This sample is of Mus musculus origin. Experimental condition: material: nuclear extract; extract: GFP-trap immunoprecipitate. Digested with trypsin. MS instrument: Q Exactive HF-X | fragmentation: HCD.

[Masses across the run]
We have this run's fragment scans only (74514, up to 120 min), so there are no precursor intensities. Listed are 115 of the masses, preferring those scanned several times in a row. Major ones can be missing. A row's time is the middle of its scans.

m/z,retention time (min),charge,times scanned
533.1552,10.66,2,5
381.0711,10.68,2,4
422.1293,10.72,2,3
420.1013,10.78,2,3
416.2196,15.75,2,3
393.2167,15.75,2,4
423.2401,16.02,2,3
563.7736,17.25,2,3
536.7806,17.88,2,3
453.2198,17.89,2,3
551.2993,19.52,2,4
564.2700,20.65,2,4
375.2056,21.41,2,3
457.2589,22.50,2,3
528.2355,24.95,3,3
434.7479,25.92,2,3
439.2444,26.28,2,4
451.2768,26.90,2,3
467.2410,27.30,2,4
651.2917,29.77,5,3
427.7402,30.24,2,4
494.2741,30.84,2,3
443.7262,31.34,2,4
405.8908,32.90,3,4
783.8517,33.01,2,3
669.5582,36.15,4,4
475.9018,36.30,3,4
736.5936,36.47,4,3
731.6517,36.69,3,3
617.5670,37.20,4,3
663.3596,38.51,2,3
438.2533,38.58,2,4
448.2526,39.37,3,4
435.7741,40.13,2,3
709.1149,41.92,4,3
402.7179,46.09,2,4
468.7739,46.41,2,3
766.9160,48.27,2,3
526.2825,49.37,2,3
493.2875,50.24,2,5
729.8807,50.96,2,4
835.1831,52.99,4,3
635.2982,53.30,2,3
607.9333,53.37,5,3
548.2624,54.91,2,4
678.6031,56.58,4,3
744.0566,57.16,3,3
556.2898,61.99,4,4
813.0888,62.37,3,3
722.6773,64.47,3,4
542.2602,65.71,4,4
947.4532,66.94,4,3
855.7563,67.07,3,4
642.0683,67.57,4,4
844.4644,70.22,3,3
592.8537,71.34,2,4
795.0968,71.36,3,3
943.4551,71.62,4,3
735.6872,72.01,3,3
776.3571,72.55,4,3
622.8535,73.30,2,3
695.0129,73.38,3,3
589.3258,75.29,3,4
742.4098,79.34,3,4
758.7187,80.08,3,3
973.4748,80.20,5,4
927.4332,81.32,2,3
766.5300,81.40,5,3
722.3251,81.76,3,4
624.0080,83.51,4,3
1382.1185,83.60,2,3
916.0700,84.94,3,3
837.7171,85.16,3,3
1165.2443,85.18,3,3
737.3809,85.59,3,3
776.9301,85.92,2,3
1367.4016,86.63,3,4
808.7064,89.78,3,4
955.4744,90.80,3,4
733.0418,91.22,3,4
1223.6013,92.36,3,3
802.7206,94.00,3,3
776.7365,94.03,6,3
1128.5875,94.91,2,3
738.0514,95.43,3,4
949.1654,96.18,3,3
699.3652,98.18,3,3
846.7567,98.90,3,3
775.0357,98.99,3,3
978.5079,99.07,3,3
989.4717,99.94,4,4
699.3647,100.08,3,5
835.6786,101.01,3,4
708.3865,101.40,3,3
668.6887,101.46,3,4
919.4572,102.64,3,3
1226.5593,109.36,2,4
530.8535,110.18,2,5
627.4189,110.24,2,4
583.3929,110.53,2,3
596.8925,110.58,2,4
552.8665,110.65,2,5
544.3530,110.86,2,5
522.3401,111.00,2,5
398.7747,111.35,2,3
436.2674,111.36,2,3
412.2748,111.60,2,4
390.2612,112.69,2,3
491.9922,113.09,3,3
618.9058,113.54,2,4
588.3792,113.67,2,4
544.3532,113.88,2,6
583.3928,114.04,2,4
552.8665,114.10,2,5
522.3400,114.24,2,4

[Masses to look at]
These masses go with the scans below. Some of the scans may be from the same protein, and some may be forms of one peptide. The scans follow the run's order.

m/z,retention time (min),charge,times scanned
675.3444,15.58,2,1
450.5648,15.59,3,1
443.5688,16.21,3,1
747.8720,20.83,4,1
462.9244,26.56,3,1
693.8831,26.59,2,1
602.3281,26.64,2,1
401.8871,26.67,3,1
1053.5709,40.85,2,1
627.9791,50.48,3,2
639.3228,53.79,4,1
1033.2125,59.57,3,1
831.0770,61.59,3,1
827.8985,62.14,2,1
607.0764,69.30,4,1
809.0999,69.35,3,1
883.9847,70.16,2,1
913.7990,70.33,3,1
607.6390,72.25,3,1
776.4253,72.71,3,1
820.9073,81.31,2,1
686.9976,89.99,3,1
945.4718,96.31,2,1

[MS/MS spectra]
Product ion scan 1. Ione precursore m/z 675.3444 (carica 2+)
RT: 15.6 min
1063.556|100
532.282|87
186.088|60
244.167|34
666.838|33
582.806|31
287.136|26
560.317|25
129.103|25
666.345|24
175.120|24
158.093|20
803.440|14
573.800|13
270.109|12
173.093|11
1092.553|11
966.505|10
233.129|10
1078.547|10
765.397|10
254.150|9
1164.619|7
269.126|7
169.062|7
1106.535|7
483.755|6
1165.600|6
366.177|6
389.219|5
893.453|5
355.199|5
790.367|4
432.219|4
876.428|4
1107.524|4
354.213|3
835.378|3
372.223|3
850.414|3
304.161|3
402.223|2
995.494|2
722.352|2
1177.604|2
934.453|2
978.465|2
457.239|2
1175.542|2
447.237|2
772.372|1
Best match: NATPYKDKQER
Est. probability: 99%
Not ruled out: none
Source protein: Delta(14)-sterol reductase LBR (Lbr, Q3U9G9)
Annotated peaks: y1 175.120; y2 304.161; y3 432.219; y4 560.317; y6 803.440; y6++ 402.223; y7 966.505; y7++ 483.755; y8 1063.556; y8++ 532.282; y9++ 582.806; b2 186.088; b3 287.136; y9-H2O++ 573.800; b2-NH3 169.062; b3-H2O 269.126; b3-NH3 270.109; b4-H2O 366.177; b7-H2O 772.372; a2 158.093; parent-H2O++ 666.345; parent-NH3++ 666.838; internal-AT 173.093; internal-KDK 372.223; internal-PYK 389.219

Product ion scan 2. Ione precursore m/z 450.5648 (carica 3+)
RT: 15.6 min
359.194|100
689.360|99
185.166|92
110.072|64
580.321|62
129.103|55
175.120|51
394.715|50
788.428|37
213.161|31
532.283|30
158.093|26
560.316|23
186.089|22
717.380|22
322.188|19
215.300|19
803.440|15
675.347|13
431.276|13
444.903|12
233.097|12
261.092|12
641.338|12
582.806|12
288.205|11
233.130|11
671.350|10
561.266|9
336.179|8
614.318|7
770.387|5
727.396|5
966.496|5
Same neutral mass as scan 1, in a different charge state and at about the same time. Recurring here: scan 1's b2, y1, y4, y6, y7, y8++ and y9++.
Best match: NATPYKDKQER
Est. probability: 99%
Not ruled out: none
Source protein: Delta(14)-sterol reductase LBR (Lbr, Q3U9G9)
Annotated peaks: y1 175.120; y4 560.316; y6 803.440; y7 966.496; y8++ 532.283; y9++ 582.806; b2 186.089; b6 675.347; a2 158.093

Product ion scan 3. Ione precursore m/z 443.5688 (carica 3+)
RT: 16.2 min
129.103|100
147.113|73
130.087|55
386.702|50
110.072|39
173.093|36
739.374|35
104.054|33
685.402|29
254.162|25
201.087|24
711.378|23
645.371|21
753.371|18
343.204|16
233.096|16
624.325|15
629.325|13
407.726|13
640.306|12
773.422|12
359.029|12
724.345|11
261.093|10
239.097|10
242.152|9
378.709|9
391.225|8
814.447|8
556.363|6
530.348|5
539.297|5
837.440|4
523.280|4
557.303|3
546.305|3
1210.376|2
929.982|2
Best match: RPHTLNSTSTSK
Est. probability: 99%
Not ruled out: none
Source protein: Histone-lysine N-methyltransferase 2C (Kmt2c, Q8BRH4)
Annotated peaks: y1 147.113; y5 523.280; y7 724.345; y8 837.440; b2 254.162; b3 391.225; y1-H2O 129.103; y1-NH3 130.087; imm(H) 110.072

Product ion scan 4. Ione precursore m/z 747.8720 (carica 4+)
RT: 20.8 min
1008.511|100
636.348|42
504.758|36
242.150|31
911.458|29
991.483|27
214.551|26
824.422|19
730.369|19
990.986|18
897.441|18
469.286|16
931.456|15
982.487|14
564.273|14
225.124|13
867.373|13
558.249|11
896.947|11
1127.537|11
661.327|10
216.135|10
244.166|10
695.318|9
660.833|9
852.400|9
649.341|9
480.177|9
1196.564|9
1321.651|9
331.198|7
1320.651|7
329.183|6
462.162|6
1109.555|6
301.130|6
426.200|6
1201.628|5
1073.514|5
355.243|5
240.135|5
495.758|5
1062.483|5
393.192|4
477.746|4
Best match: LQSGETAKEEKHPASAQSTPSSTPHASPK
Est. probability: 90%
Not ruled out: none
Source protein: Putative monooxygenase p33MONOX (P33monox, Q9DBN4)
Annotated peaks: y2 244.166; y3 331.198; y6 636.348; y8 824.422; y9 911.458; y10 1008.511; y10++ 504.758; y11 1109.555; b2 242.150; b3 329.183; b10 1073.514; b17++ 896.947; b19++ 990.986; y10-NH3 991.483; y10-H2O++ 495.758; b2-NH3 225.124; b12-H2O 1320.651; b12-NH3 1321.651; b12-H2O++ 660.833; b12-NH3++ 661.327; b18-H2O++ 931.456; b17++ isotope 897.441

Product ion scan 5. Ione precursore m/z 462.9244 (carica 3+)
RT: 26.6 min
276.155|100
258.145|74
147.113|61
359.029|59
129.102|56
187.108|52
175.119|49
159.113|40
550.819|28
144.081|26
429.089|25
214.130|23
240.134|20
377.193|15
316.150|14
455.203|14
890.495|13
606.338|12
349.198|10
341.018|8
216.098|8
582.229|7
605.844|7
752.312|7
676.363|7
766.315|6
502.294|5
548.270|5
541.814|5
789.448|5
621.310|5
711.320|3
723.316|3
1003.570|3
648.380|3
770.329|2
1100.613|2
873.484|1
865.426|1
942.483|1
Best match: ASQPLTLKENTGK
Est. probability: 99%
Not ruled out: none
Source protein: RecQ-mediated genome instability protein 1 (Rmi1, Q9D4G9)
Annotated peaks: y1 147.113; y5 548.270; y6 676.363; y7 789.448; y8 890.495; y9 1003.570; y9++ 502.294; y10++ 550.819; y1-H2O 129.102; y2-NH3 187.108; y10-H2O++ 541.814; y11-H2O++ 605.844; y11-NH3++ 606.338

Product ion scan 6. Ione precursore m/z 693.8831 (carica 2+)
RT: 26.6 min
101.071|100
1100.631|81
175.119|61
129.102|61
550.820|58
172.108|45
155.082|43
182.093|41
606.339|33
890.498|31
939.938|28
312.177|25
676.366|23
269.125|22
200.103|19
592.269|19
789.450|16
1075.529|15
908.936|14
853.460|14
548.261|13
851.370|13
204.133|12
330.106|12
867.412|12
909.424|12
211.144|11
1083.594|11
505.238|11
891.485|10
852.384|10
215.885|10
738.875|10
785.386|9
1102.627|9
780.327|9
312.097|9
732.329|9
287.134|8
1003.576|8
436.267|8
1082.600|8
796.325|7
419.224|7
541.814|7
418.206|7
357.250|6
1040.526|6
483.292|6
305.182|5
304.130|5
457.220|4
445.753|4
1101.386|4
The same neutral mass as scan 5, in a different charge state and at about the same time. Recurring here: that scan's y5, y6, y7, y8, y9 and y10++.
Best match: ASQPLTLKENTGK
Est. probability: 99%
Not ruled out: none
Source protein: RecQ-mediated genome instability protein 1 (Rmi1, Q9D4G9)
Annotated peaks: y2 204.133; y3 305.182; y4 419.224; y5 548.261; y6 676.366; y7 789.450; y8 890.498; y8++ 445.753; y9 1003.576; y10 1100.631; y10++ 550.820; b3 287.134; b10 1082.600; y1-H2O 129.102; y10-NH3 1083.594; y10-H2O++ 541.814; y11-NH3++ 606.339; b3-H2O 269.125; imm(Q) 101.071

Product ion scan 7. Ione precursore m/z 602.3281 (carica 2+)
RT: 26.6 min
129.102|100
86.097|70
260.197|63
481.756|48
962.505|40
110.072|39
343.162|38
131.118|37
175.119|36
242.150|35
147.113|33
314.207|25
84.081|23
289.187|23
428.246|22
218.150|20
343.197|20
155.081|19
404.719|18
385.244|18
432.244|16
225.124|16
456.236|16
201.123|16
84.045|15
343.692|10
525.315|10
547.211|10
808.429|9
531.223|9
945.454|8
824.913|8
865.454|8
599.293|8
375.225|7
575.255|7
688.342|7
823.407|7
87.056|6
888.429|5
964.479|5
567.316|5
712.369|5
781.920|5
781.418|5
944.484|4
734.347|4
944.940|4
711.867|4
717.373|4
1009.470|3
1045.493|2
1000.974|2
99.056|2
Best match: LQPGPADHIGAK
Est. probability: 99%
Not ruled out: none
Source protein: Mitochondrial assembly of ribosomal large subunit protein 1 (Malsu1, Q9CWV0)
Annotated peaks: y1 147.113; y2 218.150; y5 525.315; y8 808.429; y8++ 404.719; y9 865.454; y10 962.505; y10++ 481.756; b2 242.150; y1-H2O 129.102; y2-NH3 201.123; b2-NH3 225.124; b9-H2O++ 456.236; internal-PGPADH 575.255; imm(Q-NH3) 84.045; imm(K-NH3) 84.081; imm(L/I) 86.097; imm(H) 110.072

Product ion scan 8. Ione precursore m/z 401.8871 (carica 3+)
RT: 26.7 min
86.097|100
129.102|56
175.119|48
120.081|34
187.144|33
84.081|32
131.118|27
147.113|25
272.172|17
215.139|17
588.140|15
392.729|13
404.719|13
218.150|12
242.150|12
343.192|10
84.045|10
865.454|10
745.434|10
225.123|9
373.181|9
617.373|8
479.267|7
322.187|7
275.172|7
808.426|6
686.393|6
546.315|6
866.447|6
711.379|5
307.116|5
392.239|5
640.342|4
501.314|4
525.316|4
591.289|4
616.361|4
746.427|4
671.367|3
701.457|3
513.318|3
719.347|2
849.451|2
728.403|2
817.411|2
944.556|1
Same neutral mass as scan 7, in a different charge state and at about the same time. Recurring here: that scan's b2, y1, y2, y5, y8, y8++ and y9.
Best match: LQPGPADHIGAK
Est. probability: 99%
Not ruled out: none
Source protein: Mitochondrial assembly of ribosomal large subunit protein 1 (Malsu1, Q9CWV0)
Annotated peaks: y1 147.113; y2 218.150; y3 275.172; y5 525.316; y6 640.342; y7 711.379; y8 808.426; y8++ 404.719; y9 865.454; b2 242.150; y1-H2O 129.102; b2-NH3 225.123; internal-PADHIG 591.289; imm(Q-NH3) 84.045; imm(K-NH3) 84.081; imm(L/I) 86.097

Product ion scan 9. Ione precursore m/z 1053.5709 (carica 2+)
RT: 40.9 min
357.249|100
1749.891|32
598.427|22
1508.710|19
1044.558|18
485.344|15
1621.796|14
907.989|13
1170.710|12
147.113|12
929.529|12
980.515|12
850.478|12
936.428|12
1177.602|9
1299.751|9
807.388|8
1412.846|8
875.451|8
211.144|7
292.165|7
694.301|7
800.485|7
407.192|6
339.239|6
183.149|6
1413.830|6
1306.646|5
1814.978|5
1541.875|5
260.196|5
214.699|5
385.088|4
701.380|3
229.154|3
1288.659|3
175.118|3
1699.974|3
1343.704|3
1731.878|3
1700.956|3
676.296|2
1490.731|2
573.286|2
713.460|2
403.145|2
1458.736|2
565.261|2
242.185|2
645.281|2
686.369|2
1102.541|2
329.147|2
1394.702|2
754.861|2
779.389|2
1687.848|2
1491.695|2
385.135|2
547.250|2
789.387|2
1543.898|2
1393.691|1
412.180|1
Best match: YKDGTELELKESDIKPLK
Est. probability: 99%
Not ruled out: none
Source protein: Delta(14)-sterol reductase LBR (Lbr, Q3U9G9)
Annotated peaks: y1 147.113; y2 260.196; y3 357.249; y4 485.344; y5 598.427; y6 713.460; y7 800.485; y8 929.529; y10 1170.710; y11 1299.751; y12 1412.846; y13 1541.875; y15++ 850.478; y16 1814.978; y16++ 907.989; b2 292.165; b3 407.192; b5 565.261; b6 694.301; b7 807.388; b8 936.428; b10 1177.602; b11 1306.646; b12 1393.691; b13 1508.710; b13++ 754.861; b14 1621.796; b15 1749.891; b15++ 875.451; b17++ 980.515; y2-H2O 242.185; y3-H2O 339.239; b5-H2O 547.250; b6-H2O 676.296; b13-NH3 1491.695; b15-H2O 1731.878; a7 779.389; parent-H2O++ 1044.558; internal-PL-CO 183.149; internal-PL 211.144; internal-DGTE 403.145; b12 isotope 1394.702

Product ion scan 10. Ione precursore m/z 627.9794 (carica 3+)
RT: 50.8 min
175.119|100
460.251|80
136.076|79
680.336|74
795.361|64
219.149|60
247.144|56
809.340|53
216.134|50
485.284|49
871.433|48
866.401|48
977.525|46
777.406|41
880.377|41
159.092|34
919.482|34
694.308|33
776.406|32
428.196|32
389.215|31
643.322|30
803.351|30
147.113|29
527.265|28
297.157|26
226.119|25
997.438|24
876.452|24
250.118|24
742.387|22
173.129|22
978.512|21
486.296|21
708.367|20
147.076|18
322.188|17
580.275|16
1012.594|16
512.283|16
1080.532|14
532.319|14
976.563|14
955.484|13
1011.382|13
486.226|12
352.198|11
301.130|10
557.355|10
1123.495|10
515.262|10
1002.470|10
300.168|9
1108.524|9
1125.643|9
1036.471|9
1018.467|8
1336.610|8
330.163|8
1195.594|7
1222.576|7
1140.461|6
Best match: VFIWNNMTSQETGKAR
Est. probability: 90%
Not ruled out: none
Source protein: Zinc finger and BTB domain containing 10 (Zbtb10, E9Q8X5)
Annotated peaks: y1 175.119; y5 532.319; y8 876.452; y10 1108.524; y11 1222.576; y12 1336.610; b2 247.144; b5-NH3 643.322; a2 219.149; imm(W) 159.092
Another precursor seems to contribute: SKPGAAMVEM(+15.99)ADGYAVDR, 3+, precursor 628.63. Ions: b2 216.134; y3 389.215; y4 460.251; b6 512.283; y6 680.336; b8 742.387; y7 795.361; y8 866.401; b9 871.433; b10 1018.467

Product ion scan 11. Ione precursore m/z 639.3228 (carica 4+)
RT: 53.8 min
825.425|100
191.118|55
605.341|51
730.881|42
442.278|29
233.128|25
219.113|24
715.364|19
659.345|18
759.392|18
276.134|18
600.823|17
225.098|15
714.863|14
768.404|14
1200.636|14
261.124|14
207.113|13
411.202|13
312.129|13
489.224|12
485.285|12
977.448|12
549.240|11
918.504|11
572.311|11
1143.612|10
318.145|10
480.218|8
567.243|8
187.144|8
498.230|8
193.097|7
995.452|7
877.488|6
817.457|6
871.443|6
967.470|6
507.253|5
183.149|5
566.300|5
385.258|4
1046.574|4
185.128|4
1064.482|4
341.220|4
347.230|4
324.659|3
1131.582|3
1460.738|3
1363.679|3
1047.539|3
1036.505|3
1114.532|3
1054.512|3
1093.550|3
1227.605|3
Best match: SHSPASVQNSVPYGPGATVSHFLSK
Est. probability: 99%
Not ruled out: none
Source protein: Zinc finger protein 518B (Znf518b, B2RRE4)
Annotated peaks: y3 347.230; y7 817.457; y8 918.504; y10 1046.574; y11 1143.612; y11++ 572.311; y12 1200.636; y12++ 600.823; y14 1460.738; y14++ 730.881; b2 225.098; b3 312.129; b5 480.218; b10 995.452; b10++ 498.230; b6-H2O 549.240; b7-H2O++ 324.659; b10-H2O 977.448; b10-H2O++ 489.224; internal-PYG 318.145

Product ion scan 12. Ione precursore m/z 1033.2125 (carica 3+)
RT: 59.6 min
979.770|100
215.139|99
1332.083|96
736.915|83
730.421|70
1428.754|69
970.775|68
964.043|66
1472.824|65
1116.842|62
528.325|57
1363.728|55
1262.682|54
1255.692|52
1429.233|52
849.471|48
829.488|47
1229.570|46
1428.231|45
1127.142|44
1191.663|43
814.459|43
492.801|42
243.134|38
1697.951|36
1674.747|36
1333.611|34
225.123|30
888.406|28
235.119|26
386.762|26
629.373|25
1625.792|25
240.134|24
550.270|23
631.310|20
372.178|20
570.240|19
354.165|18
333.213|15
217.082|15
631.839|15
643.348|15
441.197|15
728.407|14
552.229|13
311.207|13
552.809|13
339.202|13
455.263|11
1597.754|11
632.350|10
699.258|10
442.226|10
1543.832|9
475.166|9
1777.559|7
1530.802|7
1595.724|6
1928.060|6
Best match: EIESEEQNLVTKGPAPLGTFQVTTPQRK
Est. probability: 98%
Not ruled out: none
Source protein: Delta(14)-sterol reductase LBR (Lbr, Q3U9G9)
Annotated peaks: y4 528.325; y5 629.373; y6 730.421; y7 829.488; y9++ 552.809; y11 1262.682; y11++ 631.839; y13 1472.824; y13++ 736.915; y16 1697.951; y16++ 849.471; y18++ 964.043; y21++ 1127.142; y23++ 1255.692; y25++ 1363.728; b2 243.134; b3 372.178; b15 1625.792; y13-NH3++ 728.407; b2-H2O 225.123; b3-H2O 354.165; b4-H2O 441.197; b5-H2O 570.240; a2 215.139; internal-ES 217.082; internal-APLG 339.202; internal-QNLV 455.263; internal-ESEE 475.166

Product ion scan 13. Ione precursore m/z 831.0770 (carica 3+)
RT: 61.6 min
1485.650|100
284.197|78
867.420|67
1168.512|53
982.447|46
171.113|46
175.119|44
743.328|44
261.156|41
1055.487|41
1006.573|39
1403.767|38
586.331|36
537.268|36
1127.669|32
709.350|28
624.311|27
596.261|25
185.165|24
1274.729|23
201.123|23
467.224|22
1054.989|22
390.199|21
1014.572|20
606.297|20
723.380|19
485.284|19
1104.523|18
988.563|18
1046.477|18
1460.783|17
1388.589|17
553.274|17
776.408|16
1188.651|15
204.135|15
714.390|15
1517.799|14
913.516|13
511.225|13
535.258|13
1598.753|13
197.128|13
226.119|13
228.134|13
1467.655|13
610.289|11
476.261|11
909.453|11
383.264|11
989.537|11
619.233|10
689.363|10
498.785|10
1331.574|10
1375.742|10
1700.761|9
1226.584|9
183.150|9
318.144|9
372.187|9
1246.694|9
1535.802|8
Best match: GILVASGGHTLPGYGEDGTLEYER
Est. probability: 99%
Not ruled out: none
Source protein: Zinc finger protein GLIS3 (Glis3, Q6XP49)
Annotated peaks: y1 175.119; y3 467.224; y5 709.350; y7 867.420; y8 982.447; y10 1168.512; y11 1331.574; y12 1388.589; y13 1485.650; y13++ 743.328; y20++ 1054.989; y21++ 1104.523; b2 171.113; b3 284.197; b4 383.264; b11 1006.573; b11-H2O 988.563; internal-PGY 318.144; internal-PGYGED 619.233; y20++ isotope 1055.487

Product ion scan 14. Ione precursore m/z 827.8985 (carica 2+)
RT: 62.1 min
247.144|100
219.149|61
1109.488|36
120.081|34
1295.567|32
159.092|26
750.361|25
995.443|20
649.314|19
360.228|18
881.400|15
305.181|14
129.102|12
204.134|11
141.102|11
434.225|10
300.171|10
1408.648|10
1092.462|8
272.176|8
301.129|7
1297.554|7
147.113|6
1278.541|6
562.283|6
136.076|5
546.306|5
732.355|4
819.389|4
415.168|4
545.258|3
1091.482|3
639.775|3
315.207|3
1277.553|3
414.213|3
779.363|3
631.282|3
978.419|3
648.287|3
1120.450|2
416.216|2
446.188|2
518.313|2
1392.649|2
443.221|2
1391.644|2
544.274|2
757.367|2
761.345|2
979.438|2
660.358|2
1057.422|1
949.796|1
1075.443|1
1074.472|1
Against scan 10, this peptide measures about 227.13 Da lighter. Shared peaks include scan 10's b2. Shifted by that mass: that scan's y5 to 305.181 (y3 here), y8 to 649.314 (y6 here), y10 to 881.400 (y8 here), y11 to 995.443 (y9 here), y12 to 1109.488 (y10 here).
Best match: VFIWNNMTSQETGK
Est. probability: 99%
Not ruled out: none
Source protein: Zinc finger and BTB domain containing 10 (Zbtb10, E9Q8X5)
Annotated peaks: y1 147.113; y2 204.134; y3 305.181; y4 434.225; y5 562.283; y6 649.314; y7 750.361; y8 881.400; y9 995.443; y10 1109.488; y11 1295.567; y11++ 648.287; y12 1408.648; b2 247.144; b3 360.228; b4 546.306; y1-H2O 129.102; y4-H2O 416.216; y5-H2O 544.274; y5-NH3 545.258; y7-H2O 732.355; y9-NH3 978.419; y10-H2O 1091.482; y10-NH3 1092.462; y11-H2O 1277.553; y11-NH3 1278.541; y11-NH3++ 639.775; b6-NH3 757.367; a2 219.149; a4 518.313; parent-NH3++ 819.389; internal-IW-CO 272.176; internal-IW 300.171; internal-WN 301.129; internal-IWN 414.213; internal-TSQE 446.188; imm(F) 120.081; imm(W) 159.092

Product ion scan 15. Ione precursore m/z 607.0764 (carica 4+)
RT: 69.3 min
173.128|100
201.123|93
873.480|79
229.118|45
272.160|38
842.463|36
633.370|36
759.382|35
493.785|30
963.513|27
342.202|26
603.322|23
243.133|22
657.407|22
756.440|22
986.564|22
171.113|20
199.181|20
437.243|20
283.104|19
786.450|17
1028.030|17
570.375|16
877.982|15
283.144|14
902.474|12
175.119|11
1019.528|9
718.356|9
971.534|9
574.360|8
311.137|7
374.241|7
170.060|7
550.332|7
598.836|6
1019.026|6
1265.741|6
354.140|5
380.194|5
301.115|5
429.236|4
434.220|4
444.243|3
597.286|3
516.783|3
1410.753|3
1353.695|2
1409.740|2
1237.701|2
Best match: SLAVEGNAGDFVGLDRLHSLVQK
Est. probability: 90%
Not ruled out: none
Source protein: Zinc finger protein 518B (Znf518b, B2RRE4)
Annotated peaks: y3 374.241; y5 574.360; y11 1265.741; y11++ 633.370; y13++ 756.440; y15++ 842.463; y16++ 877.982; y18++ 963.513; y19++ 1028.030; b2 201.123; b3 272.160; y19-H2O++ 1019.026; y19-NH3++ 1019.528; a2 173.128; internal-AV 171.113; internal-VE 229.118; internal-EGN-H2O 283.104; internal-EGN 301.115

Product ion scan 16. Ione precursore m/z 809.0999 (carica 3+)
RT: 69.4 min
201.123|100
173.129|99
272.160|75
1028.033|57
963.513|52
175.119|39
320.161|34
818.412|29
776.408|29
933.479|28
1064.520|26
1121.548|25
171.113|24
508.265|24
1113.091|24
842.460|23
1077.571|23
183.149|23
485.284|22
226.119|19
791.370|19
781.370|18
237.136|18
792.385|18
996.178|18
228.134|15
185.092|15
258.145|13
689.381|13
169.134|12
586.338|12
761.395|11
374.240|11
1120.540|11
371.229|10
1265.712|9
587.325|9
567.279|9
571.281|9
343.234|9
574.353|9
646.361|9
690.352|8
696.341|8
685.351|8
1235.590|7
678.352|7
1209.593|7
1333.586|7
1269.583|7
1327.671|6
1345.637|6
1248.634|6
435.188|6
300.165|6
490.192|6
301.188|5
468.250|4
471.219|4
Same neutral mass as scan 15, in a different charge state and at about the same time. The peaks in common include that scan's b2, b3, y3, y5, y15++, y18++ and y19++.
Best match: SLAVEGNAGDFVGLDRLHSLVQK
Est. probability: 90%
Not ruled out: none
Source protein: Zinc finger protein 518B (Znf518b, B2RRE4)
Annotated peaks: y3 374.240; y5 574.353; y15++ 842.460; y18++ 963.513; y19++ 1028.033; y20++ 1077.571; y21++ 1113.091; b2 201.123; b3 272.160; b4 371.229; y2-NH3 258.145; b16-H2O++ 792.385; a2 173.129; a4 343.234; internal-AV 171.113; internal-VQ 228.134

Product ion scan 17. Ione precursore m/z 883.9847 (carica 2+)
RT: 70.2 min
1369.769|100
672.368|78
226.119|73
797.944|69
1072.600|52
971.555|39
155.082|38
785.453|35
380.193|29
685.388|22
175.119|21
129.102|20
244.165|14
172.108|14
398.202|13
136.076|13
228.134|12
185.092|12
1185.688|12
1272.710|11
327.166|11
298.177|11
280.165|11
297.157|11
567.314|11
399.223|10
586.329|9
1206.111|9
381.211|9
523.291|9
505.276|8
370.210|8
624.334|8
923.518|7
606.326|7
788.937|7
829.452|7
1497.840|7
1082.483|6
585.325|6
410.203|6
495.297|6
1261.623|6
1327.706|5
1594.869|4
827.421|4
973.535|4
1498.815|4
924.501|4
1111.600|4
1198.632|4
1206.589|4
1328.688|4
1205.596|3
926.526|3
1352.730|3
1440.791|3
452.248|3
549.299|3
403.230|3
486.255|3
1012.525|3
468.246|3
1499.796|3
Best match: ATPGAPSLTSVIPTAVER
Est. probability: 99%
Not ruled out: none
Source protein: Protein HIRA (Hira, Q61666)
Annotated peaks: y1 175.119; y3 403.230; y6 672.368; y7 785.453; y9 971.555; y10 1072.600; y11 1185.688; y12 1272.710; y13 1369.769; y13++ 685.388; y15 1497.840; y16 1594.869; y16++ 797.944; b4 327.166; b5 398.202; y16-H2O++ 788.937; b2-H2O 155.082; b5-H2O 380.193; a5 370.210; internal-PS 185.092; internal-PGA 226.119; internal-PSL-H2O 280.165; internal-PSL 298.177; internal-PSLT 399.223; internal-PGAPS 410.203; internal-PSLTS 486.255; internal-PGAPSL 523.291; internal-PSLTSV 585.325

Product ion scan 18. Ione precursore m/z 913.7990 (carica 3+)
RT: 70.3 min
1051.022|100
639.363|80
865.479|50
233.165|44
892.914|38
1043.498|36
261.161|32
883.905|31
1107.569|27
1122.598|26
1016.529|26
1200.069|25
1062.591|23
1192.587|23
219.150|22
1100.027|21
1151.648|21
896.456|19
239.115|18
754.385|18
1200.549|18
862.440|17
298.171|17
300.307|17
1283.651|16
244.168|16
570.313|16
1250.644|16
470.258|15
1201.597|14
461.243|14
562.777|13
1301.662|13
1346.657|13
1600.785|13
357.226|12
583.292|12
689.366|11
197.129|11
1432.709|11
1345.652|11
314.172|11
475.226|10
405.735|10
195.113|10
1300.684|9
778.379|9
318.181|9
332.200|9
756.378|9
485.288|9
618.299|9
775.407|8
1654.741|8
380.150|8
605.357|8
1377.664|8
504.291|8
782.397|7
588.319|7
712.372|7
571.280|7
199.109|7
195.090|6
Best match: SLRAPREELSPASSGNAVYDFFIGR
Est. probability: 90%
Not ruled out: none
Source protein: Delta(14)-sterol reductase LBR (Lbr, Q3U9G9)
Annotated peaks: y5 639.363; y6 754.385; y8 1016.529; y10 1201.597; y12 1345.652; y13 1432.709; y15 1600.785; b3 357.226; b7++ 405.735; b8++ 470.258; b10++ 570.313; b17++ 862.440; b20++ 1051.022; b6-H2O++ 332.200; b8-H2O++ 461.243; b10-NH3 1122.598; b13-NH3++ 689.366; internal-FIG 318.181; y12 isotope 1346.657

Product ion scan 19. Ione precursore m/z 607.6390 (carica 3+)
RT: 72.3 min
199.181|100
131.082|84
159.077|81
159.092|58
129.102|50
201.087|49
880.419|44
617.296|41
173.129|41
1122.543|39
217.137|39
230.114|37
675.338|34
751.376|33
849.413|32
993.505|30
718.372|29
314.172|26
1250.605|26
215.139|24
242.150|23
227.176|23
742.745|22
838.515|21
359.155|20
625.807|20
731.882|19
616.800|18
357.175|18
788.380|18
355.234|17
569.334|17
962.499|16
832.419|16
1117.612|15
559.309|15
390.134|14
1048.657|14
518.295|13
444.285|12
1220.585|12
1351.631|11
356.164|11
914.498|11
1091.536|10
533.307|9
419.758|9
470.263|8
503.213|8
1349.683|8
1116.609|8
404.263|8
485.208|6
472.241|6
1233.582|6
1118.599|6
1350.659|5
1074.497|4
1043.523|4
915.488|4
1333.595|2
Best match: SAAEIVQEIESMEKTR
Est. probability: 99%
Not ruled out: none
Source protein: E3 ubiquitin-protein ligase RAD18 (Rad18, Q9QXK2)
Annotated peaks: y3 404.263; y4 533.307; y6 751.376; y7 880.419; y8 993.505; y9 1122.543; y10 1250.605; y10++ 625.807; y11 1349.683; y11++ 675.338; y12++ 731.882; b2 159.077; b3 230.114; b4 359.155; b5 472.241; y10-NH3 1233.582; y10-H2O++ 616.800; y10-NH3++ 617.296; a2 131.082; internal-AE 201.087; internal-AEI 314.172; internal-VQE 357.175; internal-EIVQ 470.263
Another precursor seems to contribute: LIQLMEEIMAEKENK, 3+, precursor 606.98. Ions: b2 227.176; b3 355.234; y4 518.295; y6 718.372; y7 849.413; y8 962.499; y9 1091.536; y10 1220.585; y11 1351.631

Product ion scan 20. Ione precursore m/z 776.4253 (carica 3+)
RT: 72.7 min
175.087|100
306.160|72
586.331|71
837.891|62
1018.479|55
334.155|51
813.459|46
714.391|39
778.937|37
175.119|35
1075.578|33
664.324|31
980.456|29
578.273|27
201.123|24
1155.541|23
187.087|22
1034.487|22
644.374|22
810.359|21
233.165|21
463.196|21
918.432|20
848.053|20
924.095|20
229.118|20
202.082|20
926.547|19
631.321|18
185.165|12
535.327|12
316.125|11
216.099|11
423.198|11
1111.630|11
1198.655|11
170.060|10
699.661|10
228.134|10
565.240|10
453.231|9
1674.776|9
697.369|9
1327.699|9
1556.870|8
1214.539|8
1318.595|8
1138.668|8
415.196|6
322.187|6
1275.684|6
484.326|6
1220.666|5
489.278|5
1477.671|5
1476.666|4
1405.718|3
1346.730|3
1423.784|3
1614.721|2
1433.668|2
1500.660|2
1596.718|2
Best match: SNSQQLLPLASLPSKVPFSGEK
Est. probability: 90%
Not ruled out: none
Source protein: Zinc finger protein 518B (Znf518b, B2RRE4)
Annotated peaks: y6 664.324; y10 1075.578; y12 1275.684; y13 1346.730; y15 1556.870; y15++ 778.937; b2 202.082
Another precursor seems to contribute: FWEVISDEHGIDPTGTYHGDSDLQLDR, 4+, precursor 776.36. Ions: y1 175.119; b2 334.155; b3 463.196; y5 644.374; y9 1018.479; y10 1155.541; y11 1318.595; y13 1476.666; y15 1674.776

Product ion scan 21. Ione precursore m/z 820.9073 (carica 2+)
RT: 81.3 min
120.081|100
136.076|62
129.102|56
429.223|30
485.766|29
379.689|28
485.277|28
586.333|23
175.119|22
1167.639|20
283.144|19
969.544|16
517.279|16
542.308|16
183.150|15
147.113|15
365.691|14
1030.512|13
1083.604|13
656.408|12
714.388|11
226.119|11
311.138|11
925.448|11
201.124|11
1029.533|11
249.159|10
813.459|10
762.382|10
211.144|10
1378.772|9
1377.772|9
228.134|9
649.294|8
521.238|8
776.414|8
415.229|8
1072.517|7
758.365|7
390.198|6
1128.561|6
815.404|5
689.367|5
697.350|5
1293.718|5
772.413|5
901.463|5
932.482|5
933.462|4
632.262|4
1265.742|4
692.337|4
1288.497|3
Best match: no reliable match

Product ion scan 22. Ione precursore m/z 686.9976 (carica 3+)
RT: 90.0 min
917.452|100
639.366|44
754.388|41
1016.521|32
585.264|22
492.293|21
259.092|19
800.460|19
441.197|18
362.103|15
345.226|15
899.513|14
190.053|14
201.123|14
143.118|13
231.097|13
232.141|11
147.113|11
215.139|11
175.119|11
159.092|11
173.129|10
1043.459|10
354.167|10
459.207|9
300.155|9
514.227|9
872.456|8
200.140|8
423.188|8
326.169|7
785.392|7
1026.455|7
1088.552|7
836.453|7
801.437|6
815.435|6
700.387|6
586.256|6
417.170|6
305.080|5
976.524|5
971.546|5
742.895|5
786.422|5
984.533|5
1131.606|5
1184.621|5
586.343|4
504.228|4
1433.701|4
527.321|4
Against scan 18, the neutral mass is about 680.40 Da lighter. The peaks in common include scan 18's y5, y6 and y8.
Best match: EELSPASSGNAVYDFFIGR
Est. probability: 99%
Not ruled out: none
Source protein: Delta(14)-sterol reductase LBR (Lbr, Q3U9G9)
Annotated peaks: y1 175.119; y2 232.141; y3 345.226; y4 492.293; y5 639.366; y6 754.388; y7 917.452; y8 1016.521; b2 259.092; b4 459.207; b11 1043.459; b3-H2O 354.167; b4-H2O 441.197; a2 231.097; internal-LS-CO 173.129; internal-LS 201.123; internal-PASSGN 514.227

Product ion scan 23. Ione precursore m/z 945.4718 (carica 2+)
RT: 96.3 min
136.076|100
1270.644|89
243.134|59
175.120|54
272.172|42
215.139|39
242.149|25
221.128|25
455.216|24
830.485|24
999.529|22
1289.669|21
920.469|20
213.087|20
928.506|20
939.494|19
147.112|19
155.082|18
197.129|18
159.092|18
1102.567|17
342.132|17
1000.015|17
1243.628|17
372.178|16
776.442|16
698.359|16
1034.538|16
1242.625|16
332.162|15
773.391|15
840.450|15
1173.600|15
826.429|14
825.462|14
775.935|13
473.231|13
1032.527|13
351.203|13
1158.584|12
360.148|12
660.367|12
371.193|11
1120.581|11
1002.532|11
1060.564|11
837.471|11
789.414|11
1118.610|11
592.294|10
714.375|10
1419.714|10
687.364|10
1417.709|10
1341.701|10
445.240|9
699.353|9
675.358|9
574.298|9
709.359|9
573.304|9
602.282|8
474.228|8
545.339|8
Best match: LEETFPAYLQEAFFGK
Est. probability: 99%
Not ruled out: none
Source protein: Histone-lysine N-methyltransferase 2C (Kmt2c, Q8BRH4)
Annotated peaks: y1 147.112; y3 351.203; y6 698.359; y8 939.494; y9 1102.567; y10 1173.600; y11 1270.644; y12 1417.709; y12++ 709.359; b2 243.134; b3 372.178; b4 473.231; b4-H2O 455.216; b5-H2O 602.282; a2 215.139; internal-PAY 332.162; internal-LQE 371.193; internal-PAYLQ 573.304; imm(Y) 136.076

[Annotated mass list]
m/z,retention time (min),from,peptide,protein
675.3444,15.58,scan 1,NATPYKDKQER,Lbr
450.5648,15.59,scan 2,NATPYKDKQER,Lbr
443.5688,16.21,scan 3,RPHTLNSTSTSK,Kmt2c
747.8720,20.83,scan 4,LQSGETAKEEKHPASAQSTPSSTPHASPK,P33monox
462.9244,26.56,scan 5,ASQPLTLKENTGK,Rmi1
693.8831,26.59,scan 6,ASQPLTLKENTGK,Rmi1
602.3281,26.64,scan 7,LQPGPADHIGAK,Malsu1
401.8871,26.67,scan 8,LQPGPADHIGAK,Malsu1
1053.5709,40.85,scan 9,YKDGTELELKESDIKPLK,Lbr
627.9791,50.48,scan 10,VFIWNNMTSQETGKAR,Zbtb10
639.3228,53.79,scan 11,SHSPASVQNSVPYGPGATVSHFLSK,Znf518b
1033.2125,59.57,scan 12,EIESEEQNLVTKGPAPLGTFQVTTPQRK,Lbr
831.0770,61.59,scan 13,GILVASGGHTLPGYGEDGTLEYER,Glis3
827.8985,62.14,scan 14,VFIWNNMTSQETGK,Zbtb10
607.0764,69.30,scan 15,SLAVEGNAGDFVGLDRLHSLVQK,Znf518b
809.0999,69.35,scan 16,SLAVEGNAGDFVGLDRLHSLVQK,Znf518b
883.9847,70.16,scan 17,ATPGAPSLTSVIPTAVER,Hira
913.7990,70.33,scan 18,SLRAPREELSPASSGNAVYDFFIGR,Lbr
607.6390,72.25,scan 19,SAAEIVQEIESMEKTR,Rad18
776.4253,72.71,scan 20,SNSQQLLPLASLPSKVPFSGEK,Znf518b
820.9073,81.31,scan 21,unassigned,-
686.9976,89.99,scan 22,EELSPASSGNAVYDFFIGR,Lbr
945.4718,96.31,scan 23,LEETFPAYLQEAFFGK,Kmt2c

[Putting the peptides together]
- Scans 1, 2, 9, 12, 18 and 22: 5 peptides of Delta(14)-sterol reductase LBR (Lbr, Q3U9G9). These scans cover residues 41-58, 152-162, 189-216 and 359-383 of its 626 residues.
- Scans 3 and 23: 2 peptides of Histone-lysine N-methyltransferase 2C (Kmt2c, Q8BRH4). These scans cover residues 1348-1363 and 4717-4728 of its 4903 residues.
- Scans 10 and 14: 2 peptides of Zinc finger and BTB domain containing 10 (Zbtb10, E9Q8X5). These scans cover residues 551-566 of its 861 residues.
- Scans 11, 15, 16 and 20: 3 peptides of Zinc finger protein 518B (Znf518b, B2RRE4). These scans cover residues 403-425, 480-504 and 518-539 of its 1077 residues.